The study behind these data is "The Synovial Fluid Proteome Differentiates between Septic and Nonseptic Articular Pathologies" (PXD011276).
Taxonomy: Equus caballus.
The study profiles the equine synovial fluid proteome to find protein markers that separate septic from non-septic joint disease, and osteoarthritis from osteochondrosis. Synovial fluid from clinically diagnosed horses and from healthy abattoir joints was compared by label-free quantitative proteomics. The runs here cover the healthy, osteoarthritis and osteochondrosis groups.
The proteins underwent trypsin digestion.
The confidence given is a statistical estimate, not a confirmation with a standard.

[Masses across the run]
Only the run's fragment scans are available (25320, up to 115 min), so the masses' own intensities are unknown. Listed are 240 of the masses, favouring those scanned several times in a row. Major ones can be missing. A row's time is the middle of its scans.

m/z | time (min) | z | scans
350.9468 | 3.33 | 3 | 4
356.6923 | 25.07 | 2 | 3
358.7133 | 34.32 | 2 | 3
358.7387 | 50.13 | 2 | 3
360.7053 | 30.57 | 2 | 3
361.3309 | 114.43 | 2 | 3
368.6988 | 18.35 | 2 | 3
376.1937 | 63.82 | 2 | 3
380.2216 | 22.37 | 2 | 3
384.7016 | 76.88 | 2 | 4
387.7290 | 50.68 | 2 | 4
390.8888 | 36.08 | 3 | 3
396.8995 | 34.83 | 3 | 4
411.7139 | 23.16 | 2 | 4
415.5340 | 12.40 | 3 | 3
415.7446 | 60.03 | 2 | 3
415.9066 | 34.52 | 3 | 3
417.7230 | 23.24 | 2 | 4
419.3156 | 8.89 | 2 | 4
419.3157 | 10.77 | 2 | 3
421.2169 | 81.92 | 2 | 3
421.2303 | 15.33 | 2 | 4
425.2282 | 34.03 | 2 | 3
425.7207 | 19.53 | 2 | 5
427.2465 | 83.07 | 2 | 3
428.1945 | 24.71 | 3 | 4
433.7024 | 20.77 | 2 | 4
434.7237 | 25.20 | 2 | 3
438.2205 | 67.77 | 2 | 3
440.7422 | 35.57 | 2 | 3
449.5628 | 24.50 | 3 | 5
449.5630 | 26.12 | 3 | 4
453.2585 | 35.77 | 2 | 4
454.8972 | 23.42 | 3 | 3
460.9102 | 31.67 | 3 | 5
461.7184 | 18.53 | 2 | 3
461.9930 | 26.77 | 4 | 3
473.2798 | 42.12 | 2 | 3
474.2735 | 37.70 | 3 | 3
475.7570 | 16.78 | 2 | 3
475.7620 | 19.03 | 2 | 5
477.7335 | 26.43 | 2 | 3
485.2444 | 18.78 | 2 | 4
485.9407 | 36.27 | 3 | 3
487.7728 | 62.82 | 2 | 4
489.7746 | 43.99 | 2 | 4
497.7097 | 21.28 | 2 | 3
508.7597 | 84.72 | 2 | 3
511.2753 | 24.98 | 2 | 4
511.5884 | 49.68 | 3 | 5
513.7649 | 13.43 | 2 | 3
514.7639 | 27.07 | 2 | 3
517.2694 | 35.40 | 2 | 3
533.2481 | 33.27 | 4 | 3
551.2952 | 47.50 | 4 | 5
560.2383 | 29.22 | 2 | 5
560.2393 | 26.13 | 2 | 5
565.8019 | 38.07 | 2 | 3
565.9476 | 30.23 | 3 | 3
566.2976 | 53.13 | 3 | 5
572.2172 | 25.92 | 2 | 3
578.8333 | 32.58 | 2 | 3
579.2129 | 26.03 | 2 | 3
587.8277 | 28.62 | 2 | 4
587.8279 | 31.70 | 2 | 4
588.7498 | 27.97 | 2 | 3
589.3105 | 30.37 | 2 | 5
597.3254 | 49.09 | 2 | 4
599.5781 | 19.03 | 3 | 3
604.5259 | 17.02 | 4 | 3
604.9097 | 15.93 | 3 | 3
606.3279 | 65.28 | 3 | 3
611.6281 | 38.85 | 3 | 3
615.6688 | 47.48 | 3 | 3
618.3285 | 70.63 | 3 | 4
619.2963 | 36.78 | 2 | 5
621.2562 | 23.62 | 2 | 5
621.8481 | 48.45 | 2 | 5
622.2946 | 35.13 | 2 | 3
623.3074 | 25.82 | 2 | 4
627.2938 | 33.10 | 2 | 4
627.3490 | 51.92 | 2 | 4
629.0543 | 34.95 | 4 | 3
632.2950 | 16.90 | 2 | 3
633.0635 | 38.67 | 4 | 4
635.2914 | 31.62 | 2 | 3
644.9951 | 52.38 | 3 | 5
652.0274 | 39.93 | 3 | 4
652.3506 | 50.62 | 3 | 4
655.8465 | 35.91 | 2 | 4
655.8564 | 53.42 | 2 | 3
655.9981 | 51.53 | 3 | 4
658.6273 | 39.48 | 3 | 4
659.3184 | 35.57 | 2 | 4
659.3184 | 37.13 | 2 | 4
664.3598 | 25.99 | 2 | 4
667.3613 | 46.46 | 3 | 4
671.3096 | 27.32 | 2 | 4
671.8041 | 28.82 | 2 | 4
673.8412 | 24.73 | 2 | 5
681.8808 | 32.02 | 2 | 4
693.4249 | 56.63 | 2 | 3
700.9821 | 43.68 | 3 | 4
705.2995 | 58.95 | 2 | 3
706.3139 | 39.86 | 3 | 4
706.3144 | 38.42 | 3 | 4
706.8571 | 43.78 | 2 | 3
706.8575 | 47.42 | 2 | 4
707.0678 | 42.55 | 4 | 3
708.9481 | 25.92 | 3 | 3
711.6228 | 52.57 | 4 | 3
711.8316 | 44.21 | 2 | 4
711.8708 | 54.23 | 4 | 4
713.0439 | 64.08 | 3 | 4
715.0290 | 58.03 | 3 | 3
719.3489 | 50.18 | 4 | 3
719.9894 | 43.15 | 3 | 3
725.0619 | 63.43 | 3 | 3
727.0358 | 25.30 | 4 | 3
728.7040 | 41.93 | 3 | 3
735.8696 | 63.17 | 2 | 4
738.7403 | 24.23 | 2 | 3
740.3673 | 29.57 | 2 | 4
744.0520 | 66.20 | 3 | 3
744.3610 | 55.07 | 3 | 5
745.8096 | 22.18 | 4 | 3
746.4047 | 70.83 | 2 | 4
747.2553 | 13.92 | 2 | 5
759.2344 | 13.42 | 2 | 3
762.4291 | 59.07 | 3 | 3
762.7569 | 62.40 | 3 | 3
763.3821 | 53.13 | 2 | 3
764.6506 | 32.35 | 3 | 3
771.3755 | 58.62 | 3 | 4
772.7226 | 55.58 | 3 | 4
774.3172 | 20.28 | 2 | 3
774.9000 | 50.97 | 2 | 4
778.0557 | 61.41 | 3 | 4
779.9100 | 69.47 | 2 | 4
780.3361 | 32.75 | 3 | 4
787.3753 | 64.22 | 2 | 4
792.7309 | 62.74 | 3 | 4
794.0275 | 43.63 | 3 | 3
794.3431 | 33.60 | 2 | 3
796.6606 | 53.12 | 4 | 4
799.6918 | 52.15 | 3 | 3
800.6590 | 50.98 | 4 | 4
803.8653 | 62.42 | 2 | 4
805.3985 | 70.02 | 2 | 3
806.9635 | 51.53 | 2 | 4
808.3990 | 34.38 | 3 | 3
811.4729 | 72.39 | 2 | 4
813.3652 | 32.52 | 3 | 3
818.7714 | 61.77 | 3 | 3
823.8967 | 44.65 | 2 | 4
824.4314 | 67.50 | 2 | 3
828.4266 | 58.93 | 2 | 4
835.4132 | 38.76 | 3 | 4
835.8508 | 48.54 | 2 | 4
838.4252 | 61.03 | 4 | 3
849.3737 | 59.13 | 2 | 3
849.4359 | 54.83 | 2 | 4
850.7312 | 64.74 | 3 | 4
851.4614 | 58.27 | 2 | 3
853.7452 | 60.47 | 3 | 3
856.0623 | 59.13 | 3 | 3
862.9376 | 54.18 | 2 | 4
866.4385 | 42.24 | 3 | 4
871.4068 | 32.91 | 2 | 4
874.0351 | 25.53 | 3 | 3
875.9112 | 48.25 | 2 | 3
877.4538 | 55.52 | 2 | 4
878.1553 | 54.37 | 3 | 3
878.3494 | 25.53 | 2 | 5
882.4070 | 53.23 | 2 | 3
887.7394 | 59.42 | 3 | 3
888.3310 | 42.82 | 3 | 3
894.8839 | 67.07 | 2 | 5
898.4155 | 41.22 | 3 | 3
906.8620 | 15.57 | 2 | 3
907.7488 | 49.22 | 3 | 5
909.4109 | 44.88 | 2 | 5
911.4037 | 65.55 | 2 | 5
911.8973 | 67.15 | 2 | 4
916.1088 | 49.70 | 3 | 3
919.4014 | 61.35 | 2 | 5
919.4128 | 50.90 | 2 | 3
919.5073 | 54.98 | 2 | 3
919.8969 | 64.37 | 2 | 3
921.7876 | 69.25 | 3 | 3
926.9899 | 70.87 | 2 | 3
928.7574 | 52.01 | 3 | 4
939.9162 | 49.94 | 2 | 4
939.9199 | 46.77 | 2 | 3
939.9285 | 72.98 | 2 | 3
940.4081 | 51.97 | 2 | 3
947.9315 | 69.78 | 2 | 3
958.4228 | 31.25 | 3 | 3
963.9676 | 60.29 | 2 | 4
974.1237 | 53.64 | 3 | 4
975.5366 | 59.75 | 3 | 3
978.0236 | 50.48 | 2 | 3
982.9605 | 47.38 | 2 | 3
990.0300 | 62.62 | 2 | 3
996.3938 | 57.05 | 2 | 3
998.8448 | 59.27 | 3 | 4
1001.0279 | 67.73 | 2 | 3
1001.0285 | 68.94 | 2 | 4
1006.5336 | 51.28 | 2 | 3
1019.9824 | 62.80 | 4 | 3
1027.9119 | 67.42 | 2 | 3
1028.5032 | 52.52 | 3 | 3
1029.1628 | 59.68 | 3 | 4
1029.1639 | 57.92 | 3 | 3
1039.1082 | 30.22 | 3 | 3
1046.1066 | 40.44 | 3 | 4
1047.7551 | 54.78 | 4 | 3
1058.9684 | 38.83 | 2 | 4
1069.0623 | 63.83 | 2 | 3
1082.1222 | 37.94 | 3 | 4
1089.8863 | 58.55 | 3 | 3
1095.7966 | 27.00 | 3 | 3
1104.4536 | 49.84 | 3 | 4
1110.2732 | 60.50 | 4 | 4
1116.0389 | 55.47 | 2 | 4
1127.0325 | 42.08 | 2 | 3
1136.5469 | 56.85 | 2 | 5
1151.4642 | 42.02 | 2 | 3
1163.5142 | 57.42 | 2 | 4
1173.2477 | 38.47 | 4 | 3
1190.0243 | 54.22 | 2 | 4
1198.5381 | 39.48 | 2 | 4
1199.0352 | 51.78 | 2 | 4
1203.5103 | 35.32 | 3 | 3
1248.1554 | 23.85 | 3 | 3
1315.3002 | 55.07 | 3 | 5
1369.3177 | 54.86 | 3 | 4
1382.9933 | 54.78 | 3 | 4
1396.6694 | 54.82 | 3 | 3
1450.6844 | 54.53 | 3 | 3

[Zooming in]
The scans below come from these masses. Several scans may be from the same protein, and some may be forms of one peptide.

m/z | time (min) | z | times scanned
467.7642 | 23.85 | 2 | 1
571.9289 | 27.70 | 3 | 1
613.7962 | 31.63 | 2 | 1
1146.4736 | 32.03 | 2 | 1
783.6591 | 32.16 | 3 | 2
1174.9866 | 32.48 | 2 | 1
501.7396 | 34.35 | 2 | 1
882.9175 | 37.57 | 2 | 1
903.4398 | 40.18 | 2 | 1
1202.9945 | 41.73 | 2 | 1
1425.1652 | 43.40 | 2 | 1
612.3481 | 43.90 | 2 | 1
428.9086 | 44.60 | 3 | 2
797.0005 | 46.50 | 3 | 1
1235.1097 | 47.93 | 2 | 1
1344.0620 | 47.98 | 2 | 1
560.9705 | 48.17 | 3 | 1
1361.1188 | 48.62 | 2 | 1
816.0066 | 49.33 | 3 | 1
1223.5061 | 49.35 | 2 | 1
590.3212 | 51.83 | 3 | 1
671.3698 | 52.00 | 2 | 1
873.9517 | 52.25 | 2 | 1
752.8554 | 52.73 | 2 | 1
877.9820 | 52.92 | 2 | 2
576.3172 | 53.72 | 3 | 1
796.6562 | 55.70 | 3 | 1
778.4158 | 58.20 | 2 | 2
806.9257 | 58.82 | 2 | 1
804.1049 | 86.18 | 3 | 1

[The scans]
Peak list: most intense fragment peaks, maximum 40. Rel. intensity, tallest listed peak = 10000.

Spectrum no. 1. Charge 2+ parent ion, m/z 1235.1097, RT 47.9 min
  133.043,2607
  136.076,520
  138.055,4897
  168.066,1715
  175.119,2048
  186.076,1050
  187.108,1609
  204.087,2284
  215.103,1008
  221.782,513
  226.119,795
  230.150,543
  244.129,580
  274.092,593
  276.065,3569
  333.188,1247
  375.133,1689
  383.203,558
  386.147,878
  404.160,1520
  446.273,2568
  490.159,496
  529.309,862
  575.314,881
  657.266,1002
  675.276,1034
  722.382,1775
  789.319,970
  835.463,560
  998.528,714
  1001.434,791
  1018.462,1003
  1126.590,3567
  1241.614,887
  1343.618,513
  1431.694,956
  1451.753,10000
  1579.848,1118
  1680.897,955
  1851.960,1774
Fragment assignments:
1451.753 → y12+
276.065 → internal C[Carbamidomethyl]D
1126.590 → y9+
133.043 → immonium C(cam)
446.273 → y4+
175.119 → y1+
722.382 → y6+
1851.960 → y16+
375.133 → b3+
187.108 → a2+
404.160 → internal C[Carbamidomethyl]DK
333.188 → y3+
1579.848 → y13+
675.276 → b6+
215.103 → b2+
1018.462 → b9+
657.266 → b6-H2O+
789.319 → b7+
1680.897 → y14+
1241.614 → y10+
575.314 → y5+
1001.434 → b9-NH3+
998.528 → y8+
244.129 → internal DK
835.463 → y7+
230.150 → internal TK
136.076 → immonium Y
1343.618 → b12+
490.159 → b4+
Best candidate: DVC[Carbamidomethyl]DKGNTKPIDQYIFELSAR - very high

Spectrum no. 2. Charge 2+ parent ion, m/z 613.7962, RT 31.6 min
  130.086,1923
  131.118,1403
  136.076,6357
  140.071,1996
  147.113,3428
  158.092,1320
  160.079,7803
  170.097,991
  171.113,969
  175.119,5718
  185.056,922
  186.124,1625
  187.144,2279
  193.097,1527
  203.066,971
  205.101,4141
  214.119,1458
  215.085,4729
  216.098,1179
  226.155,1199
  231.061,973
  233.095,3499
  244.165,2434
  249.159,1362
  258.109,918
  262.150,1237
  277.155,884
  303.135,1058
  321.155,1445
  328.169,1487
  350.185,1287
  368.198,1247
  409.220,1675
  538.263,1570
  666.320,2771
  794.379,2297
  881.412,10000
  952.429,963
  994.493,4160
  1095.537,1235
Fragment assignments:
881.412 → y7+
175.119 → y1+
215.085 → b2-H2O+
994.493 → y8+
205.101 → a2+
233.095 → b2+
666.320 → y5+
794.379 → y6+
409.220 → y3+
538.263 → y4+
328.169 → b3-H2O+
158.092 → y1-NH3+
262.150 → y2+
1095.537 → y9+
216.098 → internal SQ
258.109 → internal QE
Best candidate: MTISQQEFSR - very high

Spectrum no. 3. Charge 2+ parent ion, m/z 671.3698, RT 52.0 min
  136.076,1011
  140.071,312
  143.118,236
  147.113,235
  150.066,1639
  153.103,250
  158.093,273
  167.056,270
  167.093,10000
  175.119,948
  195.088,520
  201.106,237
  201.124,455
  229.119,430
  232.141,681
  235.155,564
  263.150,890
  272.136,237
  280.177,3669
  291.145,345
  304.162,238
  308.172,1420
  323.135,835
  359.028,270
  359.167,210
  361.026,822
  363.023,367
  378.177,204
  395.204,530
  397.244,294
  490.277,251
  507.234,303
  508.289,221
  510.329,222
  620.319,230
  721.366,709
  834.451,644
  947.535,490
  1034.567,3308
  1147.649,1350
Fragment assignments:
167.093 → a1+
280.177 → a2+
1034.567 → y9+
308.172 → b2+
1147.649 → y10+
175.119 → y1+
721.366 → y6+
834.451 → y7+
395.204 → b3+
195.088 → b1+
947.535 → y8+
201.124 → internal LS
507.234 → y4+
158.093 → y1-NH3+
490.277 → b4-H2O+
272.136 → y2-NH3+
620.319 → y5+
508.289 → b4+
359.167 → y3-NH3+
Best candidate: [Carbamidomethyl]-HLSLLTIMSNR - moderate or H[Carbamidomethyl]LSLLTIMSNR - very low
The doubt is over which residue is modified.

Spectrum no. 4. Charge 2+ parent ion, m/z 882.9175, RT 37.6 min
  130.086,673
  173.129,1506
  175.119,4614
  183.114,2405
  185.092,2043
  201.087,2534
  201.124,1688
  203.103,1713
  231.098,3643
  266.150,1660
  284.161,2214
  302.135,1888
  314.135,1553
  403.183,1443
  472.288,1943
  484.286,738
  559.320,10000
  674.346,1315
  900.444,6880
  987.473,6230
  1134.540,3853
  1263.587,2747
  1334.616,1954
Fragment assignments:
559.320 → y5+
900.444 → y8+
987.473 → y9+
175.119 → y1+
1134.540 → y10+
231.098 → internal TE
1263.587 → y11+
201.087 → internal EA
183.114 → b2-H2O+
284.161 → b3-H2O+
185.092 → internal SP
1334.616 → y12+
472.288 → y4+
302.135 → internal TEA
203.103 → internal TT
201.124 → b2+
314.135 → internal SPE
173.129 → a2+
403.183 → internal TTEA
674.346 → y6+
Best candidate: VTTEAEFSPEDSPSIR - very high

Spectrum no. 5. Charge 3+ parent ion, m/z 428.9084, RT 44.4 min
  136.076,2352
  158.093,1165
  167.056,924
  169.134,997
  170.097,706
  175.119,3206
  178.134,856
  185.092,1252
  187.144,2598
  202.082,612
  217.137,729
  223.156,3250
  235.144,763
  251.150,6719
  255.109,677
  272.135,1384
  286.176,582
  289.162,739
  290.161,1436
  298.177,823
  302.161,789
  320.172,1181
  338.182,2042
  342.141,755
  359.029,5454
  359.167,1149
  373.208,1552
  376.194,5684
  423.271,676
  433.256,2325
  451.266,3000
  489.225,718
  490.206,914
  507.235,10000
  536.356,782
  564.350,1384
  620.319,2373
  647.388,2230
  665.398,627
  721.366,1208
Fragment assignments:
507.235 → y4+
251.150 → b2+
376.194 → y3+
223.156 → a2+
175.119 → y1+
451.266 → b4+
620.319 → y5+
433.256 → b4-H2O+
647.388 → b6-H2O+
338.182 → b3+
272.135 → y2-NH3+
564.350 → b5+
721.366 → y6+
320.172 → b3-H2O+
158.093 → y1-NH3+
359.167 → y3-NH3+
490.206 → y4-NH3+
536.356 → a5+
289.162 → y2+
489.225 → y4-H2O+
423.271 → a4+
665.398 → b6+
202.082 → internal SN
Best candidate: HLSLLTIMSNR - very high

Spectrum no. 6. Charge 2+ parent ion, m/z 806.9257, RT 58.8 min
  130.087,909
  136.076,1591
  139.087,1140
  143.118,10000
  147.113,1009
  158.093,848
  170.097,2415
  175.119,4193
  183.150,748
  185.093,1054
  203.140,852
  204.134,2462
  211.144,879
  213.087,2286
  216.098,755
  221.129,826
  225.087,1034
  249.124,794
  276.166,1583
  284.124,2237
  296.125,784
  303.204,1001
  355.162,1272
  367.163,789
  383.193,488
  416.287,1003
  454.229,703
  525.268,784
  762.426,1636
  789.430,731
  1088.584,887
Fragment assignments:
143.118 → a1+
204.134 → y2+
213.087 → internal PD
284.124 → internal PDA
355.162 → internal PDAA
185.093 → internal PD-CO
147.113 → y1+
416.287 → y4+
303.204 → y3+
130.087 → y1-NH3+
1088.584 → y10+
525.268 → b5+
454.229 → b4+
383.193 → b3+
Best candidate: [Carbamidomethyl]-LPDAAATELEELVGK - moderate or LPD[Carbamidomethyl]AAATELEELVGK - very low
The doubt is over which residue is modified.

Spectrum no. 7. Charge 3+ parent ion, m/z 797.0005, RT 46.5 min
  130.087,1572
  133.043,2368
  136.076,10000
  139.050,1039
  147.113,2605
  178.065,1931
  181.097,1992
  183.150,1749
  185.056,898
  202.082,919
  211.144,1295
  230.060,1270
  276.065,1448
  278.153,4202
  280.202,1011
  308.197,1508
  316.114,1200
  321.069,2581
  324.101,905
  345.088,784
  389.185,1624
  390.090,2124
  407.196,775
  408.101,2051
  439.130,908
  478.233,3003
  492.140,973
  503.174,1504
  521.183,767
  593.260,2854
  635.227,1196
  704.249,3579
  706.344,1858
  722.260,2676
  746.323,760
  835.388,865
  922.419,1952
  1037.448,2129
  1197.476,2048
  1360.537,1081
Fragment assignments:
136.076 → immonium Y
278.153 → y2+
704.249 → b6-H2O+
478.233 → y4+
593.260 → y5+
722.260 → b6+
147.113 → y1+
321.069 → b2+
133.043 → a1+
1037.448 → y9+
390.090 → b3-H2O+
408.101 → b3+
1197.476 → y10+
922.419 → y8+
706.344 → y6+
183.150 → internal PL-CO
389.185 → y3-H2O+
130.087 → y1-NH3+
308.197 → internal PPL
503.174 → b4-H2O+
276.065 → internal C[Carbamidomethyl]D
211.144 → internal PL
316.114 → internal DAE
635.227 → b5+
1360.537 → y11+
492.140 → internal C[Carbamidomethyl]DSE
202.082 → internal NS
439.130 → internal YC[Carbamidomethyl]D
324.101 → internal YC[Carbamidomethyl]
835.388 → y7+
407.196 → y3+
521.183 → b4+
746.323 → internal PPLYC[Carbamidomethyl]D
Best candidate: C[Carbamidomethyl]C[Carbamidomethyl]SINSPPLYC[Carbamidomethyl]DSEIDAEMK - very high

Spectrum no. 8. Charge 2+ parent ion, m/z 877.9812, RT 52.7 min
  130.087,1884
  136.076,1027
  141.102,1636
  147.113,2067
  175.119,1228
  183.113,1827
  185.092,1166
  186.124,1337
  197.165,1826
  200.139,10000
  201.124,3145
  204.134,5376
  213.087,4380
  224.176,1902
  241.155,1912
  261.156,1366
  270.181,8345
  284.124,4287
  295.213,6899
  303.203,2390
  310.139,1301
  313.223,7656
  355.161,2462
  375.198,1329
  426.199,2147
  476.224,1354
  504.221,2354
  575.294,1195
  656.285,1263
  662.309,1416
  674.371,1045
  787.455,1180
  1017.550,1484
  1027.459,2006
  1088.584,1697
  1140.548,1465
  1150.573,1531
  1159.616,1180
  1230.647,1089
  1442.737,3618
Fragment assignments:
200.139 → b2+
270.181 → internal LVG
313.223 → b3+
295.213 → b3-H2O+
204.134 → y2+
213.087 → internal PD
284.124 → internal PDA
1442.737 → y14+
355.161 → internal PDAA
303.203 → y3+
426.199 → internal PDAAA
147.113 → y1+
130.087 → y1-NH3+
183.113 → b2-NH3+
1088.584 → y10+
1017.550 → y9+
186.124 → y2-H2O+
787.455 → y7+
1159.616 → y11+
185.092 → internal PD-CO
1230.647 → y12+
674.371 → y6+
Best candidate: AKLPDAAATELEELVGK - very high

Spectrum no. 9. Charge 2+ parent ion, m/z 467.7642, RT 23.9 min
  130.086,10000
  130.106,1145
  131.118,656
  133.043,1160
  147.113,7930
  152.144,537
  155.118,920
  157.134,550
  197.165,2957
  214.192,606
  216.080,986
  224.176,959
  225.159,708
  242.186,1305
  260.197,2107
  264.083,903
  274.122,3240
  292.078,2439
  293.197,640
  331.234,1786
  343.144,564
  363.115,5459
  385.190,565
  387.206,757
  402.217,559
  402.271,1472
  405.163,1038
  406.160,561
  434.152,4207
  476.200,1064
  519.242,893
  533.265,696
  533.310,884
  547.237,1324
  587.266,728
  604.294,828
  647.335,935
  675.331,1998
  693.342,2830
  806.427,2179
Fragment assignments:
130.086 → y1-NH3+
147.113 → y1+
363.115 → internal C[Carbamidomethyl]MA
434.152 → internal C[Carbamidomethyl]MAA
274.122 → internal LC[Carbamidomethyl]
693.342 → y6+
292.078 → internal C[Carbamidomethyl]M
806.427 → y7+
260.197 → y2+
675.331 → b6+
331.234 → y3+
402.271 → y4+
242.186 → b2+
133.043 → immonium C(cam)
476.200 → internal LC[Carbamidomethyl]MA
405.163 → internal LC[Carbamidomethyl]M
224.176 → b2-H2O+
647.335 → a6+
264.083 → internal C[Carbamidomethyl]M-CO
533.310 → y5+
604.294 → b5+
387.206 → internal MAAL
587.266 → b5-NH3+
225.159 → b2-NH3+
214.192 → a2+
385.190 → b3-NH3+
402.217 → b3+
Best candidate: KLC[Carbamidomethyl]MAALK - very high

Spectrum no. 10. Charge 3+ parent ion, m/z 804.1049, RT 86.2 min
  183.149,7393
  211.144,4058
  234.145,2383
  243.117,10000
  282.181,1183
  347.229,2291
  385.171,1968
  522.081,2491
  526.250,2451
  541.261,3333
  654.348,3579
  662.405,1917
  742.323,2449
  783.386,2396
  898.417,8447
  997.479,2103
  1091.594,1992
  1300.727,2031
Fragment assignments:
898.417 → b8+
183.149 → internal LP-CO
211.144 → internal LP
654.348 → b6+
541.261 → b5+
526.250 → internal PLAED
783.386 → b7+
234.145 → y2+
347.229 → y3+
997.479 → b9+
1300.727 → y12+
385.171 → internal PTAD
662.405 → y6+
282.181 → internal PLA
Best candidate: [Carbamidomethyl]-VPTADLEDVLPLAEDITTILSK - low

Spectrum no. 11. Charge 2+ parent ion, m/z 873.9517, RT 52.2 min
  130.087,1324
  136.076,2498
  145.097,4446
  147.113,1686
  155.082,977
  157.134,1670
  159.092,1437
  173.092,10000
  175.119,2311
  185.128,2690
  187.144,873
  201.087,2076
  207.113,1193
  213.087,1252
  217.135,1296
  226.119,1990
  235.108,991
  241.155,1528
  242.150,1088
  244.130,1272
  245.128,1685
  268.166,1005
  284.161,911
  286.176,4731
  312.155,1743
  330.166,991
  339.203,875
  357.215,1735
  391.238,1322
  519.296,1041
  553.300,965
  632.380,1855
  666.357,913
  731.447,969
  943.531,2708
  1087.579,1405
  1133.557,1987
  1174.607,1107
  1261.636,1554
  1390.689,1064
Fragment assignments:
173.092 → b2+
286.176 → b3+
145.097 → a2+
943.531 → y8+
185.128 → internal AL
201.087 → internal AE
632.380 → y5+
312.155 → internal PDV
357.215 → b4+
147.113 → y1+
157.134 → internal AL-CO
1261.636 → y12+
1087.579 → y10+
130.087 → y1-NH3+
391.238 → y3+
213.087 → internal PD
1174.607 → y11+
242.150 → internal LQ
1390.689 → y13+
519.296 → y4+
268.166 → b3-H2O+
155.082 → b2-H2O+
731.447 → y6+
553.300 → internal PDVLQ
339.203 → b4-H2O+
Best candidate: TALAESSGSPDVLQMLK - very high

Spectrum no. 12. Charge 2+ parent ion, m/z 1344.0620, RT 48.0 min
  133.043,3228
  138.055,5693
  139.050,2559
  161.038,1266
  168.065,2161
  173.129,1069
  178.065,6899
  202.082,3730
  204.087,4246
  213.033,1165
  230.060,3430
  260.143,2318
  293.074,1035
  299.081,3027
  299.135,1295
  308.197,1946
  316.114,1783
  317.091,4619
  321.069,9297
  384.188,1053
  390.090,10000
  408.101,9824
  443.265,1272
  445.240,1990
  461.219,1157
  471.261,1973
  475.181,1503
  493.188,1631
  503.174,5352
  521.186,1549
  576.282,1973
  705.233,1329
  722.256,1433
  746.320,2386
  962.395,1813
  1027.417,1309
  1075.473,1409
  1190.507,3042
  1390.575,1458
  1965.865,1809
Against scan 7, this peptide measures about 298.13 Da heavier. The peaks in common include scan 7's b2+, b3+, b4+ and b6+. Moved by the same mass: scan 7's y1+ to 445.240 (y4+ here), y2+ to 576.282 (y5+ here).
Fragment assignments:
390.090 → b3-H2O+
408.101 → b3+
321.069 → b2+
503.174 → b4-H2O+
202.082 → internal NS
133.043 → a1+
746.320 → internal PPLYC[Carbamidomethyl]D
260.143 → internal MK
445.240 → y4+
471.261 → internal PPLY
576.282 → y5+
308.197 → internal PPL
1965.865 → y17+
316.114 → internal DAE
493.188 → a4+
521.186 → b4+
722.256 → b6+
705.233 → b6-NH3+
299.135 → y3-H2O+
461.219 → internal MKNS
293.074 → a2+
Best candidate: C[Carbamidomethyl]C[Carbamidomethyl]SINSPPLYC[Carbamidomethyl]DSEIDAEMKNSP - high

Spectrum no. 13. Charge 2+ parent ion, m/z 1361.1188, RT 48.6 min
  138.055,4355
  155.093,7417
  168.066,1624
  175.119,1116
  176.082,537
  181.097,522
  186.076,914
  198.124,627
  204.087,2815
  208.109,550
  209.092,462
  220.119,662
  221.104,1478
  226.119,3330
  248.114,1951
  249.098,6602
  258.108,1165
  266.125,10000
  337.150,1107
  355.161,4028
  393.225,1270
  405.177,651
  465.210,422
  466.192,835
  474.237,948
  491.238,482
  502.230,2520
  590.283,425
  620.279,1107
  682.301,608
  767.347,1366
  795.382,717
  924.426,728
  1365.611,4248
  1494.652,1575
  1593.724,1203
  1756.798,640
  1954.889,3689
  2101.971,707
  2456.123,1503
Fragment assignments:
266.125 → b2+
249.098 → b2-NH3+
1365.611 → y11+
355.161 → internal PQE
1954.889 → y16+
226.119 → internal QP
502.230 → internal PQEF
248.114 → b2-H2O+
1494.652 → y12+
2456.123 → y20+
767.347 → b6+
393.225 → y3+
1593.724 → y13+
258.108 → internal QE
175.119 → y1+
337.150 → internal PQE-H2O
620.279 → b5+
924.426 → y7+
795.382 → y6+
2101.971 → y17+
405.177 → internal QEF
1756.798 → y14+
198.124 → internal QP-CO
682.301 → y5+
491.238 → b4+
590.283 → internal PTYVE
Best candidate: HQPQEFPTYVEPTNEEIC[Carbamidomethyl]EAFR - very high

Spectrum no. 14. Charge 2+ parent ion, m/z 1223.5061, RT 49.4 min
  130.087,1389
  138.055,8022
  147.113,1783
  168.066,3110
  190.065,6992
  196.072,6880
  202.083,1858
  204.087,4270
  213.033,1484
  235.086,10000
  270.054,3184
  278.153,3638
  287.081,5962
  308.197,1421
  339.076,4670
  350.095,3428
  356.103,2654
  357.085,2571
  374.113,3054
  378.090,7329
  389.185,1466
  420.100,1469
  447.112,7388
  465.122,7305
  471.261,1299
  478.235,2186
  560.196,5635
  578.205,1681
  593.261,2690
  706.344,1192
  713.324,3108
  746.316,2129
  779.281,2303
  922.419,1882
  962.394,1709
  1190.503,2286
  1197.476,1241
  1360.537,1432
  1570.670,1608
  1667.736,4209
Relative to scan 7, the neutral mass is about 57.02 Da heavier. The peaks in common include that scan's y1+, y2+, y4+, y5+, y6+, y8+, y10+ and y11+. Moved by the same mass: scan 7's b2+ to 378.090, b3+ to 465.122, b4+ to 578.205, b6+ to 779.281.
Fragment assignments:
447.112 → b3-H2O+
378.090 → b2+
465.122 → b3+
190.065 → a1+
560.196 → b4-H2O+
1667.736 → y14+
278.153 → y2+
350.095 → a2+
593.261 → y5+
779.281 → b6+
478.235 → y4+
746.316 → internal PPLYC[Carbamidomethyl]D
922.419 → y8+
202.083 → internal NS
147.113 → y1+
578.205 → b4+
1570.670 → y13+
389.185 → y3-H2O+
1360.537 → y11+
308.197 → internal PPL
130.087 → y1-NH3+
471.261 → internal PPLY
1197.476 → y10+
706.344 → y6+
Best candidate: [Carbamidomethyl]-C[Carbamidomethyl]C[Carbamidomethyl]SINSPPLYC[Carbamidomethyl]DSEIDAEMK - high

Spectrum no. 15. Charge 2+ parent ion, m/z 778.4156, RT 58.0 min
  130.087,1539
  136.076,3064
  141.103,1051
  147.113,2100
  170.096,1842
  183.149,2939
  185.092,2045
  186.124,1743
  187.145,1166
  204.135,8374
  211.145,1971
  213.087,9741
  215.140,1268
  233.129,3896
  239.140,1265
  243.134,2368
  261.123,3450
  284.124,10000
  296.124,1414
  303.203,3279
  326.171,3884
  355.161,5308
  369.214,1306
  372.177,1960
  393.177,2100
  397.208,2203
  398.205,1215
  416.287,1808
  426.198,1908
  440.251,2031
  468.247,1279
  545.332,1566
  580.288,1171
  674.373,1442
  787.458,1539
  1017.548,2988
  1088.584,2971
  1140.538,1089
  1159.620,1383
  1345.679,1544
Relative to scan 8, the neutral mass is about 199.13 Da lighter. The peaks in common include scan 8's y1+, y2+, y3+, y6+, y7+, y9+, y10+ and y11+.
Fragment assignments:
284.124 → internal PDA
213.087 → internal PD
204.135 → y2+
355.161 → internal PDAA
326.171 → b3+
303.203 → y3+
1017.548 → y9+
1088.584 → y10+
183.149 → a2+
243.134 → internal EL
397.208 → b4+
147.113 → y1+
185.092 → internal PD-CO
440.251 → a5+
211.145 → b2+
372.177 → internal ELE
426.198 → internal PDAAA
416.287 → y4+
186.124 → y2-H2O+
545.332 → y5+
1345.679 → y13+
130.087 → y1-NH3+
787.458 → y7+
674.373 → y6+
1159.620 → y11+
369.214 → a4+
468.247 → b5+
215.140 → internal EL-CO
1140.538 → b11+
Best candidate: LPDAAATELEELVGK - very high

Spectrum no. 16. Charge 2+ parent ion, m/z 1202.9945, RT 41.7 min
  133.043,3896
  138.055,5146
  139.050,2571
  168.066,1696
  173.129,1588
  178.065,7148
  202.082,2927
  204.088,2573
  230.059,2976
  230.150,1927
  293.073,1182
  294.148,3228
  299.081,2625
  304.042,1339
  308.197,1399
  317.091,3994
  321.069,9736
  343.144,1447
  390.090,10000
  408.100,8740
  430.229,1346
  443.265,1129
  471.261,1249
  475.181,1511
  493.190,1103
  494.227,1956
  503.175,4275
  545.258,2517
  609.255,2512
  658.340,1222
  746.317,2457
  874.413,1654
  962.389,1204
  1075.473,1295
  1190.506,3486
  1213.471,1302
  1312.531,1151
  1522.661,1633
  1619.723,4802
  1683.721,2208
Against scan 7, the neutral mass is about 15.99 Da heavier. The peaks in common include scan 7's b2+ and b3+. Moved by the same mass: scan 7's y2+ to 294.148, y4+ to 494.227, y5+ to 609.255, y10+ to 1213.471.
Fragment assignments:
390.090 → b3-H2O+
321.069 → b2+
408.100 → b3+
1619.723 → y14-CH4SO+
503.175 → b4-H2O+
133.043 → a1+
294.148 → y2+
202.082 → internal NS
545.258 → y5-CH4SO+
609.255 → y5+
746.317 → internal PPLYC[Carbamidomethyl]D
1683.721 → y14+
494.227 → y4+
230.150 → y2-CH4SO+
874.413 → y8-CH4SO+
308.197 → internal PPL
430.229 → y4-CH4SO+
1213.471 → y10+
471.261 → internal PPLY
658.340 → y6-CH4SO+
293.073 → a2+
1312.531 → y11-CH4SO+
Best candidate: C[Carbamidomethyl]C[Carbamidomethyl]SINSPPLYC[Carbamidomethyl]DSEIDAEM[Oxidation]K - high

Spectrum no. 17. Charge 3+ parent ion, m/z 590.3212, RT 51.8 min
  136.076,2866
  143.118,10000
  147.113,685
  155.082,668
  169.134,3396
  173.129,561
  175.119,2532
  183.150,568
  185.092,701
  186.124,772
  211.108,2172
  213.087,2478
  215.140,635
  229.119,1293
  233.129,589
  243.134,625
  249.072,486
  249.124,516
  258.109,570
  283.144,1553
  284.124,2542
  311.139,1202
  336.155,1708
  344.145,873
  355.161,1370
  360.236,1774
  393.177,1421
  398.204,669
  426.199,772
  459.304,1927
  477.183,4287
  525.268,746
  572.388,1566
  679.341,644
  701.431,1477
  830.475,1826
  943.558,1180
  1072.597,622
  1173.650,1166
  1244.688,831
Fragment assignments:
143.118 → a1+
284.124 → internal PDA
175.119 → y1+
213.087 → internal PD
459.304 → y4+
830.475 → y7+
360.236 → y3+
572.388 → y5+
701.431 → y6+
355.161 → internal PDAA
943.558 → y8+
1173.650 → y10+
1244.688 → y11+
186.124 → internal GK
426.199 → internal PDAAA
525.268 → b5+
185.092 → internal PD-CO
679.341 → b7-H2O+
215.140 → internal EL-CO
243.134 → internal EL
1072.597 → y9+
258.109 → internal DAA
Best candidate: [Carbamidomethyl]-LPDAAATELEELVGKR - moderate

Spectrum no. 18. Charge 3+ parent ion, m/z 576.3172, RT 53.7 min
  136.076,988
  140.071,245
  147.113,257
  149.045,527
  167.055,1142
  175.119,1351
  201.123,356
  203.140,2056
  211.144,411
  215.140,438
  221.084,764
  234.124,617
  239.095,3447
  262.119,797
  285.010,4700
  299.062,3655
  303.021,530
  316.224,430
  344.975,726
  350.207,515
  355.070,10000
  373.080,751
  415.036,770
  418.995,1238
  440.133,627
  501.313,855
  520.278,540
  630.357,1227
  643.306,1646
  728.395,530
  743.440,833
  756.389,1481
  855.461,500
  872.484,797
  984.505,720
Fragment assignments:
643.306 → b5+
756.389 → b6+
175.119 → y1+
630.357 → y5+
501.313 → y4+
743.440 → y6+
872.484 → y7+
984.505 → b8+
728.395 → a6+
855.461 → b7+
Best candidate: LRDEELVELENVLR - very high

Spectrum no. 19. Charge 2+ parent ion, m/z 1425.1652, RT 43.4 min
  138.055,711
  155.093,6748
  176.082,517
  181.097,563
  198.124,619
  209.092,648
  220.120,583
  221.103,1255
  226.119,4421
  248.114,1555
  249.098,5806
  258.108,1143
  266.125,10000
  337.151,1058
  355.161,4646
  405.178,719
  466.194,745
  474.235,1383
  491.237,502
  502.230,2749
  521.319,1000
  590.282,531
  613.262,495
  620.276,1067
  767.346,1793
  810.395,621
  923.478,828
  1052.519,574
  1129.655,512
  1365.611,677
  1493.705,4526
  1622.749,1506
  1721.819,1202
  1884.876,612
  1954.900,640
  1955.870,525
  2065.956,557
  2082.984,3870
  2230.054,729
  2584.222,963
Relative to scan 13, this peptide measures about 128.09 Da heavier. Recurring here: scan 13's b2+, b4+, b5+ and b6+. Shifted by that mass: that scan's y3+ to 521.319 (y4+ here), y5+ to 810.395 (y6+ here), y6+ to 923.478 (y7+ here), y7+ to 1052.519 (y8+ here), y11+ to 1493.705 (y12+ here).
Fragment assignments:
266.125 → b2+
249.098 → b2-NH3+
355.161 → internal PQE
1493.705 → y12+
226.119 → internal QP
2082.984 → y17+
502.230 → internal PQEF
767.346 → b6+
248.114 → b2-H2O+
1622.749 → y13+
1721.819 → y14+
258.108 → internal QE
620.276 → b5+
337.151 → internal PQE-H2O
521.319 → y4+
2584.222 → y21+
923.478 → y7+
2230.054 → y18+
405.178 → internal QEF
810.395 → y6+
198.124 → internal QP-CO
1884.876 → y15+
1052.519 → y8+
2065.956 → y17-NH3+
590.282 → internal PTYVE
491.237 → b4+
Best candidate: HQPQEFPTYVEPTNEEIC[Carbamidomethyl]EAFRK - very high

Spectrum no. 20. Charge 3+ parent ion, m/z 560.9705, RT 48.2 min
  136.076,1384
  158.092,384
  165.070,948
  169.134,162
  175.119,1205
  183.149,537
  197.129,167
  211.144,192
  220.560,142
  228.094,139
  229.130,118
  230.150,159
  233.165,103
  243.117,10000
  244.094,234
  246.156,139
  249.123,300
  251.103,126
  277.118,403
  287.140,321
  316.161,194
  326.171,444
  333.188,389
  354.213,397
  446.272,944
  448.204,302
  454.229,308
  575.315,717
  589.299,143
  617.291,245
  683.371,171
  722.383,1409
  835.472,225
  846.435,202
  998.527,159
Relative to scan 1, the neutral mass is about 788.32 Da lighter. Recurring here: that scan's y1+, y3+, y4+, y5+, y6+, y7+ and y8+. Shifted by that mass: scan 1's b9+ to 230.150 (b2+ here).
Fragment assignments:
722.383 → y6+
136.076 → immonium Y
175.119 → y1+
446.272 → y4+
575.315 → y5+
326.171 → internal PID
333.188 → y3+
158.092 → y1-NH3+
454.229 → internal PIDQ
617.291 → internal PIDQY
835.472 → y7+
846.435 → b7+
316.161 → y3-NH3+
683.371 → b6+
998.527 → y8+
230.150 → b2+
246.156 → y2+
229.130 → y2-NH3+
Best candidate: TKPIDQYIFELSAR - very high

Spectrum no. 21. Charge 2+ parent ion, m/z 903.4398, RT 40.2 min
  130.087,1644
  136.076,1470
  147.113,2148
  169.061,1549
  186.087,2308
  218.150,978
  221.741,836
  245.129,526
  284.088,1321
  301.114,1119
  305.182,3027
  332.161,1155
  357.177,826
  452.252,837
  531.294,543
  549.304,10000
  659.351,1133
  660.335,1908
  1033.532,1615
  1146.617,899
Fragment assignments:
549.304 → y5+
305.182 → y3+
186.087 → b2+
147.113 → y1+
660.335 → y6-NH3+
130.087 → y1-NH3+
1033.532 → y9+
169.061 → b2-NH3+
284.088 → b3-NH3+
332.161 → internal PFS
659.351 → y6-H2O+
301.114 → b3+
218.150 → y2+
1146.617 → y10+
452.252 → y4+
357.177 → internal IEN
531.294 → y5-H2O+
245.129 → internal PF
Best candidate: GQDGSSQIENIQPFSAK - very high

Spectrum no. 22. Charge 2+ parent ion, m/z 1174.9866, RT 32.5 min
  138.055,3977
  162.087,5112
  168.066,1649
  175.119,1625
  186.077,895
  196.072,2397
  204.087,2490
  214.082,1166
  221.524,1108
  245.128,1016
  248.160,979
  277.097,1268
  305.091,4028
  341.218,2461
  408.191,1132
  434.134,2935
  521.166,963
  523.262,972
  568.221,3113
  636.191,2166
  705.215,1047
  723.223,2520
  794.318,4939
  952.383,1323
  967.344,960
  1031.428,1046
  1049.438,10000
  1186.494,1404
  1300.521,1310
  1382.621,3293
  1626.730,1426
Fragment assignments:
1049.438 → y9+
794.318 → y6+
305.091 → b2+
1382.621 → y12+
568.221 → y4+
434.134 → b3+
723.223 → b6+
636.191 → b5+
1626.730 → y14+
1186.494 → y10+
952.383 → y8+
1300.521 → b11+
277.097 → a2+
408.191 → y3+
705.215 → b6-H2O+
1031.428 → y9-H2O+
245.128 → internal PF
248.160 → y2+
521.166 → b4+
967.344 → b8+
Best candidate: [Carbamidomethyl]-SC[Carbamidomethyl]ESDSPFPVHPGTPEC[Carbamidomethyl]C[Carbamidomethyl]TK - high

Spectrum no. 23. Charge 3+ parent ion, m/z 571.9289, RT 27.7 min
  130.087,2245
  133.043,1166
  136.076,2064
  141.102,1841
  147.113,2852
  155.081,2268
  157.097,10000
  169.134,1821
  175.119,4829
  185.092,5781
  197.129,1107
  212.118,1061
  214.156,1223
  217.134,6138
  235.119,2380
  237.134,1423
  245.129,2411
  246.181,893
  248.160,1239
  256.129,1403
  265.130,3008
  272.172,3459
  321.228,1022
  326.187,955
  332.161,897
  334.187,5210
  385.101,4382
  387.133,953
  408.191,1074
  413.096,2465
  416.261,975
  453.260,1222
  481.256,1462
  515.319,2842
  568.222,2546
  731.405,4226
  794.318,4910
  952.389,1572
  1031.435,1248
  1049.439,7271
Against scan 22, the neutral mass is about 635.19 Da lighter. The peaks in common include scan 22's y2+, y3+, y4+, y6+, y8+ and y9+.
Fragment assignments:
157.097 → a2+
1049.439 → y9+
185.092 → b2+
334.187 → internal PVH
794.318 → y6+
147.113 → y1+
568.222 → y4+
130.087 → y1-NH3+
952.389 → y8+
481.256 → internal FPVH
256.129 → internal PGT
1031.435 → y9-H2O+
248.160 → y2+
133.043 → immonium C(cam)
408.191 → y3+
387.133 → internal PEC[Carbamidomethyl]
332.161 → b3+
Best candidate: SPFPVHPGTPEC[Carbamidomethyl]C[Carbamidomethyl]TK - very high

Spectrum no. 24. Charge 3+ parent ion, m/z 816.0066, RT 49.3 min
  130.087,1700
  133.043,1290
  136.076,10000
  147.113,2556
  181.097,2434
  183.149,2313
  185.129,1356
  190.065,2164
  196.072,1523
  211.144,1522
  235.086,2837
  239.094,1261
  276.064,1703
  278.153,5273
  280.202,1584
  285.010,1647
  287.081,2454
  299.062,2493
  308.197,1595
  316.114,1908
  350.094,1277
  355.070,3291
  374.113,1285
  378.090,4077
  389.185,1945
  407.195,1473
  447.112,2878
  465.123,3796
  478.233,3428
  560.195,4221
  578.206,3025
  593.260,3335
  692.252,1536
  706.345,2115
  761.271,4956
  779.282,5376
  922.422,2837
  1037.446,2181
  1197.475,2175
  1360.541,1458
The same neutral mass as scan 14, in a different charge state and at about the same time. Shared peaks include scan 14's y1+, y2+, y4+, y5+, y6+, y8+, y10+ and y11+.
Fragment assignments:
136.076 → immonium Y
779.282 → b6+
278.153 → y2+
761.271 → b6-H2O+
560.195 → b4-H2O+
378.090 → b2+
465.123 → b3+
478.233 → y4+
593.260 → y5+
578.206 → b4+
447.112 → b3-H2O+
922.422 → y8+
147.113 → y1+
183.149 → internal PL-CO
1037.446 → y9+
1197.475 → y10+
190.065 → a1+
706.345 → y6+
389.185 → y3-H2O+
316.114 → internal DAE
276.064 → internal C[Carbamidomethyl]D
130.087 → y1-NH3+
308.197 → internal PPL
692.252 → b5+
211.144 → internal PL
407.195 → y3+
1360.541 → y11+
133.043 → immonium C(cam)
350.094 → a2+
Best candidate: [Carbamidomethyl]-C[Carbamidomethyl]C[Carbamidomethyl]SINSPPLYC[Carbamidomethyl]DSEIDAEMK - high

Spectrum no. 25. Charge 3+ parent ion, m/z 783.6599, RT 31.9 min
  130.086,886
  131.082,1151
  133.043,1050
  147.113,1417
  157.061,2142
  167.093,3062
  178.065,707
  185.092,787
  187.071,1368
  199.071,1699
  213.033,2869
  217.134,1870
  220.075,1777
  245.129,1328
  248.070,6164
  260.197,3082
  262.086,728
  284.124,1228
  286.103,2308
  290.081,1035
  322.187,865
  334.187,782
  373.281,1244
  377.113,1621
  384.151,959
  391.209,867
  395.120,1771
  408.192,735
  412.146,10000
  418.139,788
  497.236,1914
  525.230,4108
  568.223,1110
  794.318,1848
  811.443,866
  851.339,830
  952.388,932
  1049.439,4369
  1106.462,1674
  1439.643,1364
Same neutral mass as scan 22, at another charge. A modification may sit on another residue here, which would move the fragments between the two sites. Recurring here: scan 22's y3+, y4+, y6+, y8+ and y9+.
Fragment assignments:
248.070 → b2+
1049.439 → y9+
794.318 → y6+
220.075 → a2+
377.113 → b3+
147.113 → y1+
1439.643 → y12+
568.223 → y4+
133.043 → immonium C(cam)
952.388 → y8+
130.086 → y1-NH3+
391.209 → internal PVH[Carbamidomethyl]
408.192 → y3+
Best candidate: SC[Carbamidomethyl]ESDSPFPVH[Carbamidomethyl]PGTPEC[Carbamidomethyl]C[Carbamidomethyl]TK - moderate

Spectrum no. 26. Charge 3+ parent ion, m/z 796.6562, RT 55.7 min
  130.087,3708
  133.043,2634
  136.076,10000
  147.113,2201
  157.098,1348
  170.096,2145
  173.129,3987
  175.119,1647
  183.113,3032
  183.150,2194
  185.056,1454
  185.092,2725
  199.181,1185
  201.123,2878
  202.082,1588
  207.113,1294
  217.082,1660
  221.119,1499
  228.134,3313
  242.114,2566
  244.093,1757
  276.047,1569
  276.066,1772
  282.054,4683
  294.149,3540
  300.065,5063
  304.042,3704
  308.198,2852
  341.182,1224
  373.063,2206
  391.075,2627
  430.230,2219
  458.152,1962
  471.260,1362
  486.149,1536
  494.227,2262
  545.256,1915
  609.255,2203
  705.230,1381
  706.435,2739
Fragment assignments:
136.076 → immonium Y
130.087 → y1-NH3+
304.042 → b2+
294.149 → y2+
308.198 → internal PPL
133.043 → immonium C(cam)
391.075 → b3+
494.227 → y4+
430.230 → y4-CH4SO+
373.063 → b3-H2O+
609.255 → y5+
147.113 → y1+
545.256 → y5-CH4SO+
276.047 → a2+
486.149 → b4-H2O+
705.230 → b6+
471.260 → internal PPLY
Best candidate: C[Pyro-carbamidomethyl]C[Carbamidomethyl]SINSPPLYC[Carbamidomethyl]DSEIDAEM[Oxidation]K - low

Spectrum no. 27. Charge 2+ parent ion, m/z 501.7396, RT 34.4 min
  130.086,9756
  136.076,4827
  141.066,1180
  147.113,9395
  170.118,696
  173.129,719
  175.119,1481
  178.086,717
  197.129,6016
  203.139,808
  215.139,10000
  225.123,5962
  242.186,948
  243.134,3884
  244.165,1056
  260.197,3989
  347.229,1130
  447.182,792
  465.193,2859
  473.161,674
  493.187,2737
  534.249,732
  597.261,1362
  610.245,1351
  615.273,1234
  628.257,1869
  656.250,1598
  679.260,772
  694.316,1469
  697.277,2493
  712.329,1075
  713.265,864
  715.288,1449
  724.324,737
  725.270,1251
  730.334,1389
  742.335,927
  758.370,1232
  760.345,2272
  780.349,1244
Fragment assignments:
215.139 → a2+
130.086 → y1-NH3+
147.113 → y1+
225.123 → b2-H2O+
136.076 → immonium Y
260.197 → y2+
243.134 → b2+
465.193 → a4+
493.187 → b4+
760.345 → y6+
628.257 → a5+
656.250 → b5+
725.270 → b6-H2O+
347.229 → y3+
242.186 → y2-H2O+
742.335 → y6-H2O+
Best candidate: ELPEYSLK and an aluminium ion in place of three protons (+23.958 Da), position not fixed by the fragments - high

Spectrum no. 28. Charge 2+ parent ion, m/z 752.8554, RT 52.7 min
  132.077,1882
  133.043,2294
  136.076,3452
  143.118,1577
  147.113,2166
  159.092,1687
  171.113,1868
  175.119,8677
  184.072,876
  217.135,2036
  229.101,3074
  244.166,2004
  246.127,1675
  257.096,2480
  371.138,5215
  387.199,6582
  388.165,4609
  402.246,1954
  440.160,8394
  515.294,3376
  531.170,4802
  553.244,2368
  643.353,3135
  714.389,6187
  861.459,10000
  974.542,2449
Fragment assignments:
861.459 → y7+
175.119 → y1+
387.199 → y3+
714.389 → y6+
371.138 → b3+
531.170 → b4+
388.165 → internal LNC[Carbamidomethyl]
515.294 → y4+
643.353 → y5+
229.101 → a2+
257.096 → b2+
974.542 → y8+
133.043 → immonium C(cam)
Best candidate: C[Pyro-carbamidomethyl]LNC[Carbamidomethyl]IFAQKPDR - moderate

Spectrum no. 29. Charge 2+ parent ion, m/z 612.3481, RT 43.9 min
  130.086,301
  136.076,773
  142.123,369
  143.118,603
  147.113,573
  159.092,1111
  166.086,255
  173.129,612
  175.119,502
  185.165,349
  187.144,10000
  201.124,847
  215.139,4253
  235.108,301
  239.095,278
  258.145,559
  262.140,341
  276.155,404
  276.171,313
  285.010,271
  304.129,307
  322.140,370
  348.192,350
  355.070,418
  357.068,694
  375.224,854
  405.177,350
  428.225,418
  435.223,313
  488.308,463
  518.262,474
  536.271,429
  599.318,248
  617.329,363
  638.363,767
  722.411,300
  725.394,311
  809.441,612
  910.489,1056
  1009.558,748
Fragment assignments:
187.144 → a2+
215.139 → b2+
910.489 → y8+
375.224 → y3+
201.124 → internal VT
1009.558 → y9+
173.129 → internal VT-CO
809.441 → y7+
147.113 → y1+
258.145 → y2-H2O+
488.308 → y4+
276.155 → y2+
322.140 → internal SSF
348.192 → internal SFL
435.223 → internal SSFL
304.129 → internal SSF-H2O
235.108 → internal SF
130.086 → y1-NH3+
722.411 → y6+
Best candidate: TLVTSSFLVEK - very high

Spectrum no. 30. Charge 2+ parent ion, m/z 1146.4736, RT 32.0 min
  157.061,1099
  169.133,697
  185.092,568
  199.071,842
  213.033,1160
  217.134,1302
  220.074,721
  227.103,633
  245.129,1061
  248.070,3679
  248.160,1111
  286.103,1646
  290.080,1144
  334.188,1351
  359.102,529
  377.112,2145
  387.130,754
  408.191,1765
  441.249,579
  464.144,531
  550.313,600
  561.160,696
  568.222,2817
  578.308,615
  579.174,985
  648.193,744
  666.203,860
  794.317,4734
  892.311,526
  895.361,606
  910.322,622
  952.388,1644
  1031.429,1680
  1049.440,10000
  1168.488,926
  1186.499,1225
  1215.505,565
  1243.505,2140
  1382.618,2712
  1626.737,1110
Compared with scan 22, this peptide measures about 57.03 Da lighter. Shared peaks include that scan's y3+, y4+, y6+, y8+, y9+, y10+, y12+ and y14+. Moved by the same mass: scan 22's b2+ to 248.070, b3+ to 377.112, b4+ to 464.144, b5+ to 579.174, b6+ to 666.203.
Fragment assignments:
1049.440 → y9+
794.317 → y6+
248.070 → b2+
568.222 → y4+
1382.618 → y12+
377.112 → b3+
1243.505 → b11+
408.191 → y3+
1031.429 → y9-H2O+
952.388 → y8+
334.188 → internal PVH
217.134 → internal PF-CO
1186.499 → y10+
290.080 → internal C[Carbamidomethyl]E
248.160 → y2+
1626.737 → y14+
245.129 → internal PF
579.174 → b5+
1168.488 → y10-H2O+
666.203 → b6+
387.130 → internal PEC[Carbamidomethyl]
648.193 → b6-H2O+
220.074 → a2+
561.160 → b5-H2O+
227.103 → internal PE
910.322 → b8+
578.308 → internal PFPVH
895.361 → y7+
441.249 → internal PFPV
185.092 → internal SP
1215.505 → a11+
464.144 → b4+
359.102 → b3-H2O+
892.311 → b8-H2O+
Best candidate: SC[Carbamidomethyl]ESDSPFPVHPGTPEC[Carbamidomethyl]C[Carbamidomethyl]TK - very high

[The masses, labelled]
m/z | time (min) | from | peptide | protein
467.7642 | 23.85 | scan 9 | KLC[Carbamidomethyl]MAALK | Vitamin D-binding protein (F6T0P6)
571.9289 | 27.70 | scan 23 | SPFPVHPGTPEC[Carbamidomethyl]C[Carbamidomethyl]TK | Vitamin D-binding protein (F6T0P6)
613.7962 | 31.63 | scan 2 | MTISQQEFSR | PSMD4
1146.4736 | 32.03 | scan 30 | SC[Carbamidomethyl]ESDSPFPVHPGTPEC[Carbamidomethyl]C[Carbamidomethyl]TK | Vitamin D-binding protein (F6T0P6)
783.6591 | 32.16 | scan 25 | SC[Carbamidomethyl]ESDSPFPVH[Carbamidomethyl]PGTPEC[Carbamidomethyl]C[Carbamidomethyl]TK (uncertain) | Vitamin D-binding protein (F6T0P6), if the peptide is right
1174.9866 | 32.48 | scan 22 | [Carbamidomethyl]-SC[Carbamidomethyl]ESDSPFPVHPGTPEC[Carbamidomethyl]C[Carbamidomethyl]TK | Vitamin D-binding protein (F6T0P6)
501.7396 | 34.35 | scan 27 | ELPEYSLK and an aluminium ion in place of three protons (+23.958 Da), position not fixed by the fragments | Vitamin D-binding protein (F6T0P6)
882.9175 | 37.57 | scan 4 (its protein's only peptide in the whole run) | VTTEAEFSPEDSPSIR | PIK3AP1 (rests on one peptide)
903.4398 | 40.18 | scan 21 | GQDGSSQIENIQPFSAK | STAT6
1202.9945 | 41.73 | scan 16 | C[Carbamidomethyl]C[Carbamidomethyl]SINSPPLYC[Carbamidomethyl]DSEIDAEM[Oxidation]K | Vitamin D-binding protein (F6T0P6)
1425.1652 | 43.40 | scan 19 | HQPQEFPTYVEPTNEEIC[Carbamidomethyl]EAFRK | Vitamin D-binding protein (F6T0P6)
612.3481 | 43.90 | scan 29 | TLVTSSFLVEK | STAT6
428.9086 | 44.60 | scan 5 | HLSLLTIMSNR | Vitamin D-binding protein (F6T0P6)
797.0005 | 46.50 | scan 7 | C[Carbamidomethyl]C[Carbamidomethyl]SINSPPLYC[Carbamidomethyl]DSEIDAEMK | Vitamin D-binding protein (F6T0P6)
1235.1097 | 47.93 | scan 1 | DVC[Carbamidomethyl]DKGNTKPIDQYIFELSAR | Vitamin D-binding protein (F6T0P6)
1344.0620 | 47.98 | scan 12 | C[Carbamidomethyl]C[Carbamidomethyl]SINSPPLYC[Carbamidomethyl]DSEIDAEMKNSP | Vitamin D-binding protein (F6T0P6)
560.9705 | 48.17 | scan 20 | TKPIDQYIFELSAR | Vitamin D-binding protein (F6T0P6)
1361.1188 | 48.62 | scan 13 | HQPQEFPTYVEPTNEEIC[Carbamidomethyl]EAFR | Vitamin D-binding protein (F6T0P6)
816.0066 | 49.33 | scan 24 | [Carbamidomethyl]-C[Carbamidomethyl]C[Carbamidomethyl]SINSPPLYC[Carbamidomethyl]DSEIDAEMK | Vitamin D-binding protein (F6T0P6)
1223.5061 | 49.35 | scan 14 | [Carbamidomethyl]-C[Carbamidomethyl]C[Carbamidomethyl]SINSPPLYC[Carbamidomethyl]DSEIDAEMK | Vitamin D-binding protein (F6T0P6)
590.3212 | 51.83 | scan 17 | [Carbamidomethyl]-LPDAAATELEELVGKR (uncertain) | Vitamin D-binding protein (F6T0P6), if the peptide is right
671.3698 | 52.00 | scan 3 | [Carbamidomethyl]-HLSLLTIMSNR (site uncertain) | Vitamin D-binding protein (F6T0P6)
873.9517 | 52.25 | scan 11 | TALAESSGSPDVLQMLK | TRADD
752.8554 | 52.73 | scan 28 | C[Pyro-carbamidomethyl]LNC[Carbamidomethyl]IFAQKPDR (uncertain) | TRADD, if the peptide is right
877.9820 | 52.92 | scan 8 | AKLPDAAATELEELVGK | Vitamin D-binding protein (F6T0P6)
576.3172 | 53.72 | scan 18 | LRDEELVELENVLR | TRADD
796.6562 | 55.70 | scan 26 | C[Pyro-carbamidomethyl]C[Carbamidomethyl]SINSPPLYC[Carbamidomethyl]DSEIDAEM[Oxidation]K (only a guess) | Vitamin D-binding protein (F6T0P6), if the peptide is right
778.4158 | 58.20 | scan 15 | LPDAAATELEELVGK | Vitamin D-binding protein (F6T0P6)
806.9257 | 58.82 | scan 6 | [Carbamidomethyl]-LPDAAATELEELVGK (site uncertain) | Vitamin D-binding protein (F6T0P6)
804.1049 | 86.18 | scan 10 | [Carbamidomethyl]-VPTADLEDVLPLAEDITTILSK (only a guess) | Vitamin D-binding protein (F6T0P6), if the peptide is right

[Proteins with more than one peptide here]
- Scans 1, 3, 5, 6, 7, 8, 9, 12, 13, 14, 15, 16, 19, 20, 22, 23, 24, 27 and 30: 13 peptides of Vitamin D-binding protein (GC, F6T0P6). These scans cover residues 109-128, 134-164, 222-232, 291-298, 347-367, 442-458 and 466-488 of its 488 residues. Scans 10, 17, 25 and 26 may belong here too.
- Scans 11 and 18: 2 peptides of Tumor necrosis factor receptor type 1-associated DEATH domain protein (TRADD, A0A9L0T289). These scans cover residues 47-63 and 147-160 of its 312 residues. Scan 28 may belong here too.
- Scans 21 and 29: 2 peptides of Signal transducer and activator of transcription (STAT6, F6WTW0). These scans cover residues 267-277 and 579-595 of its 856 residues.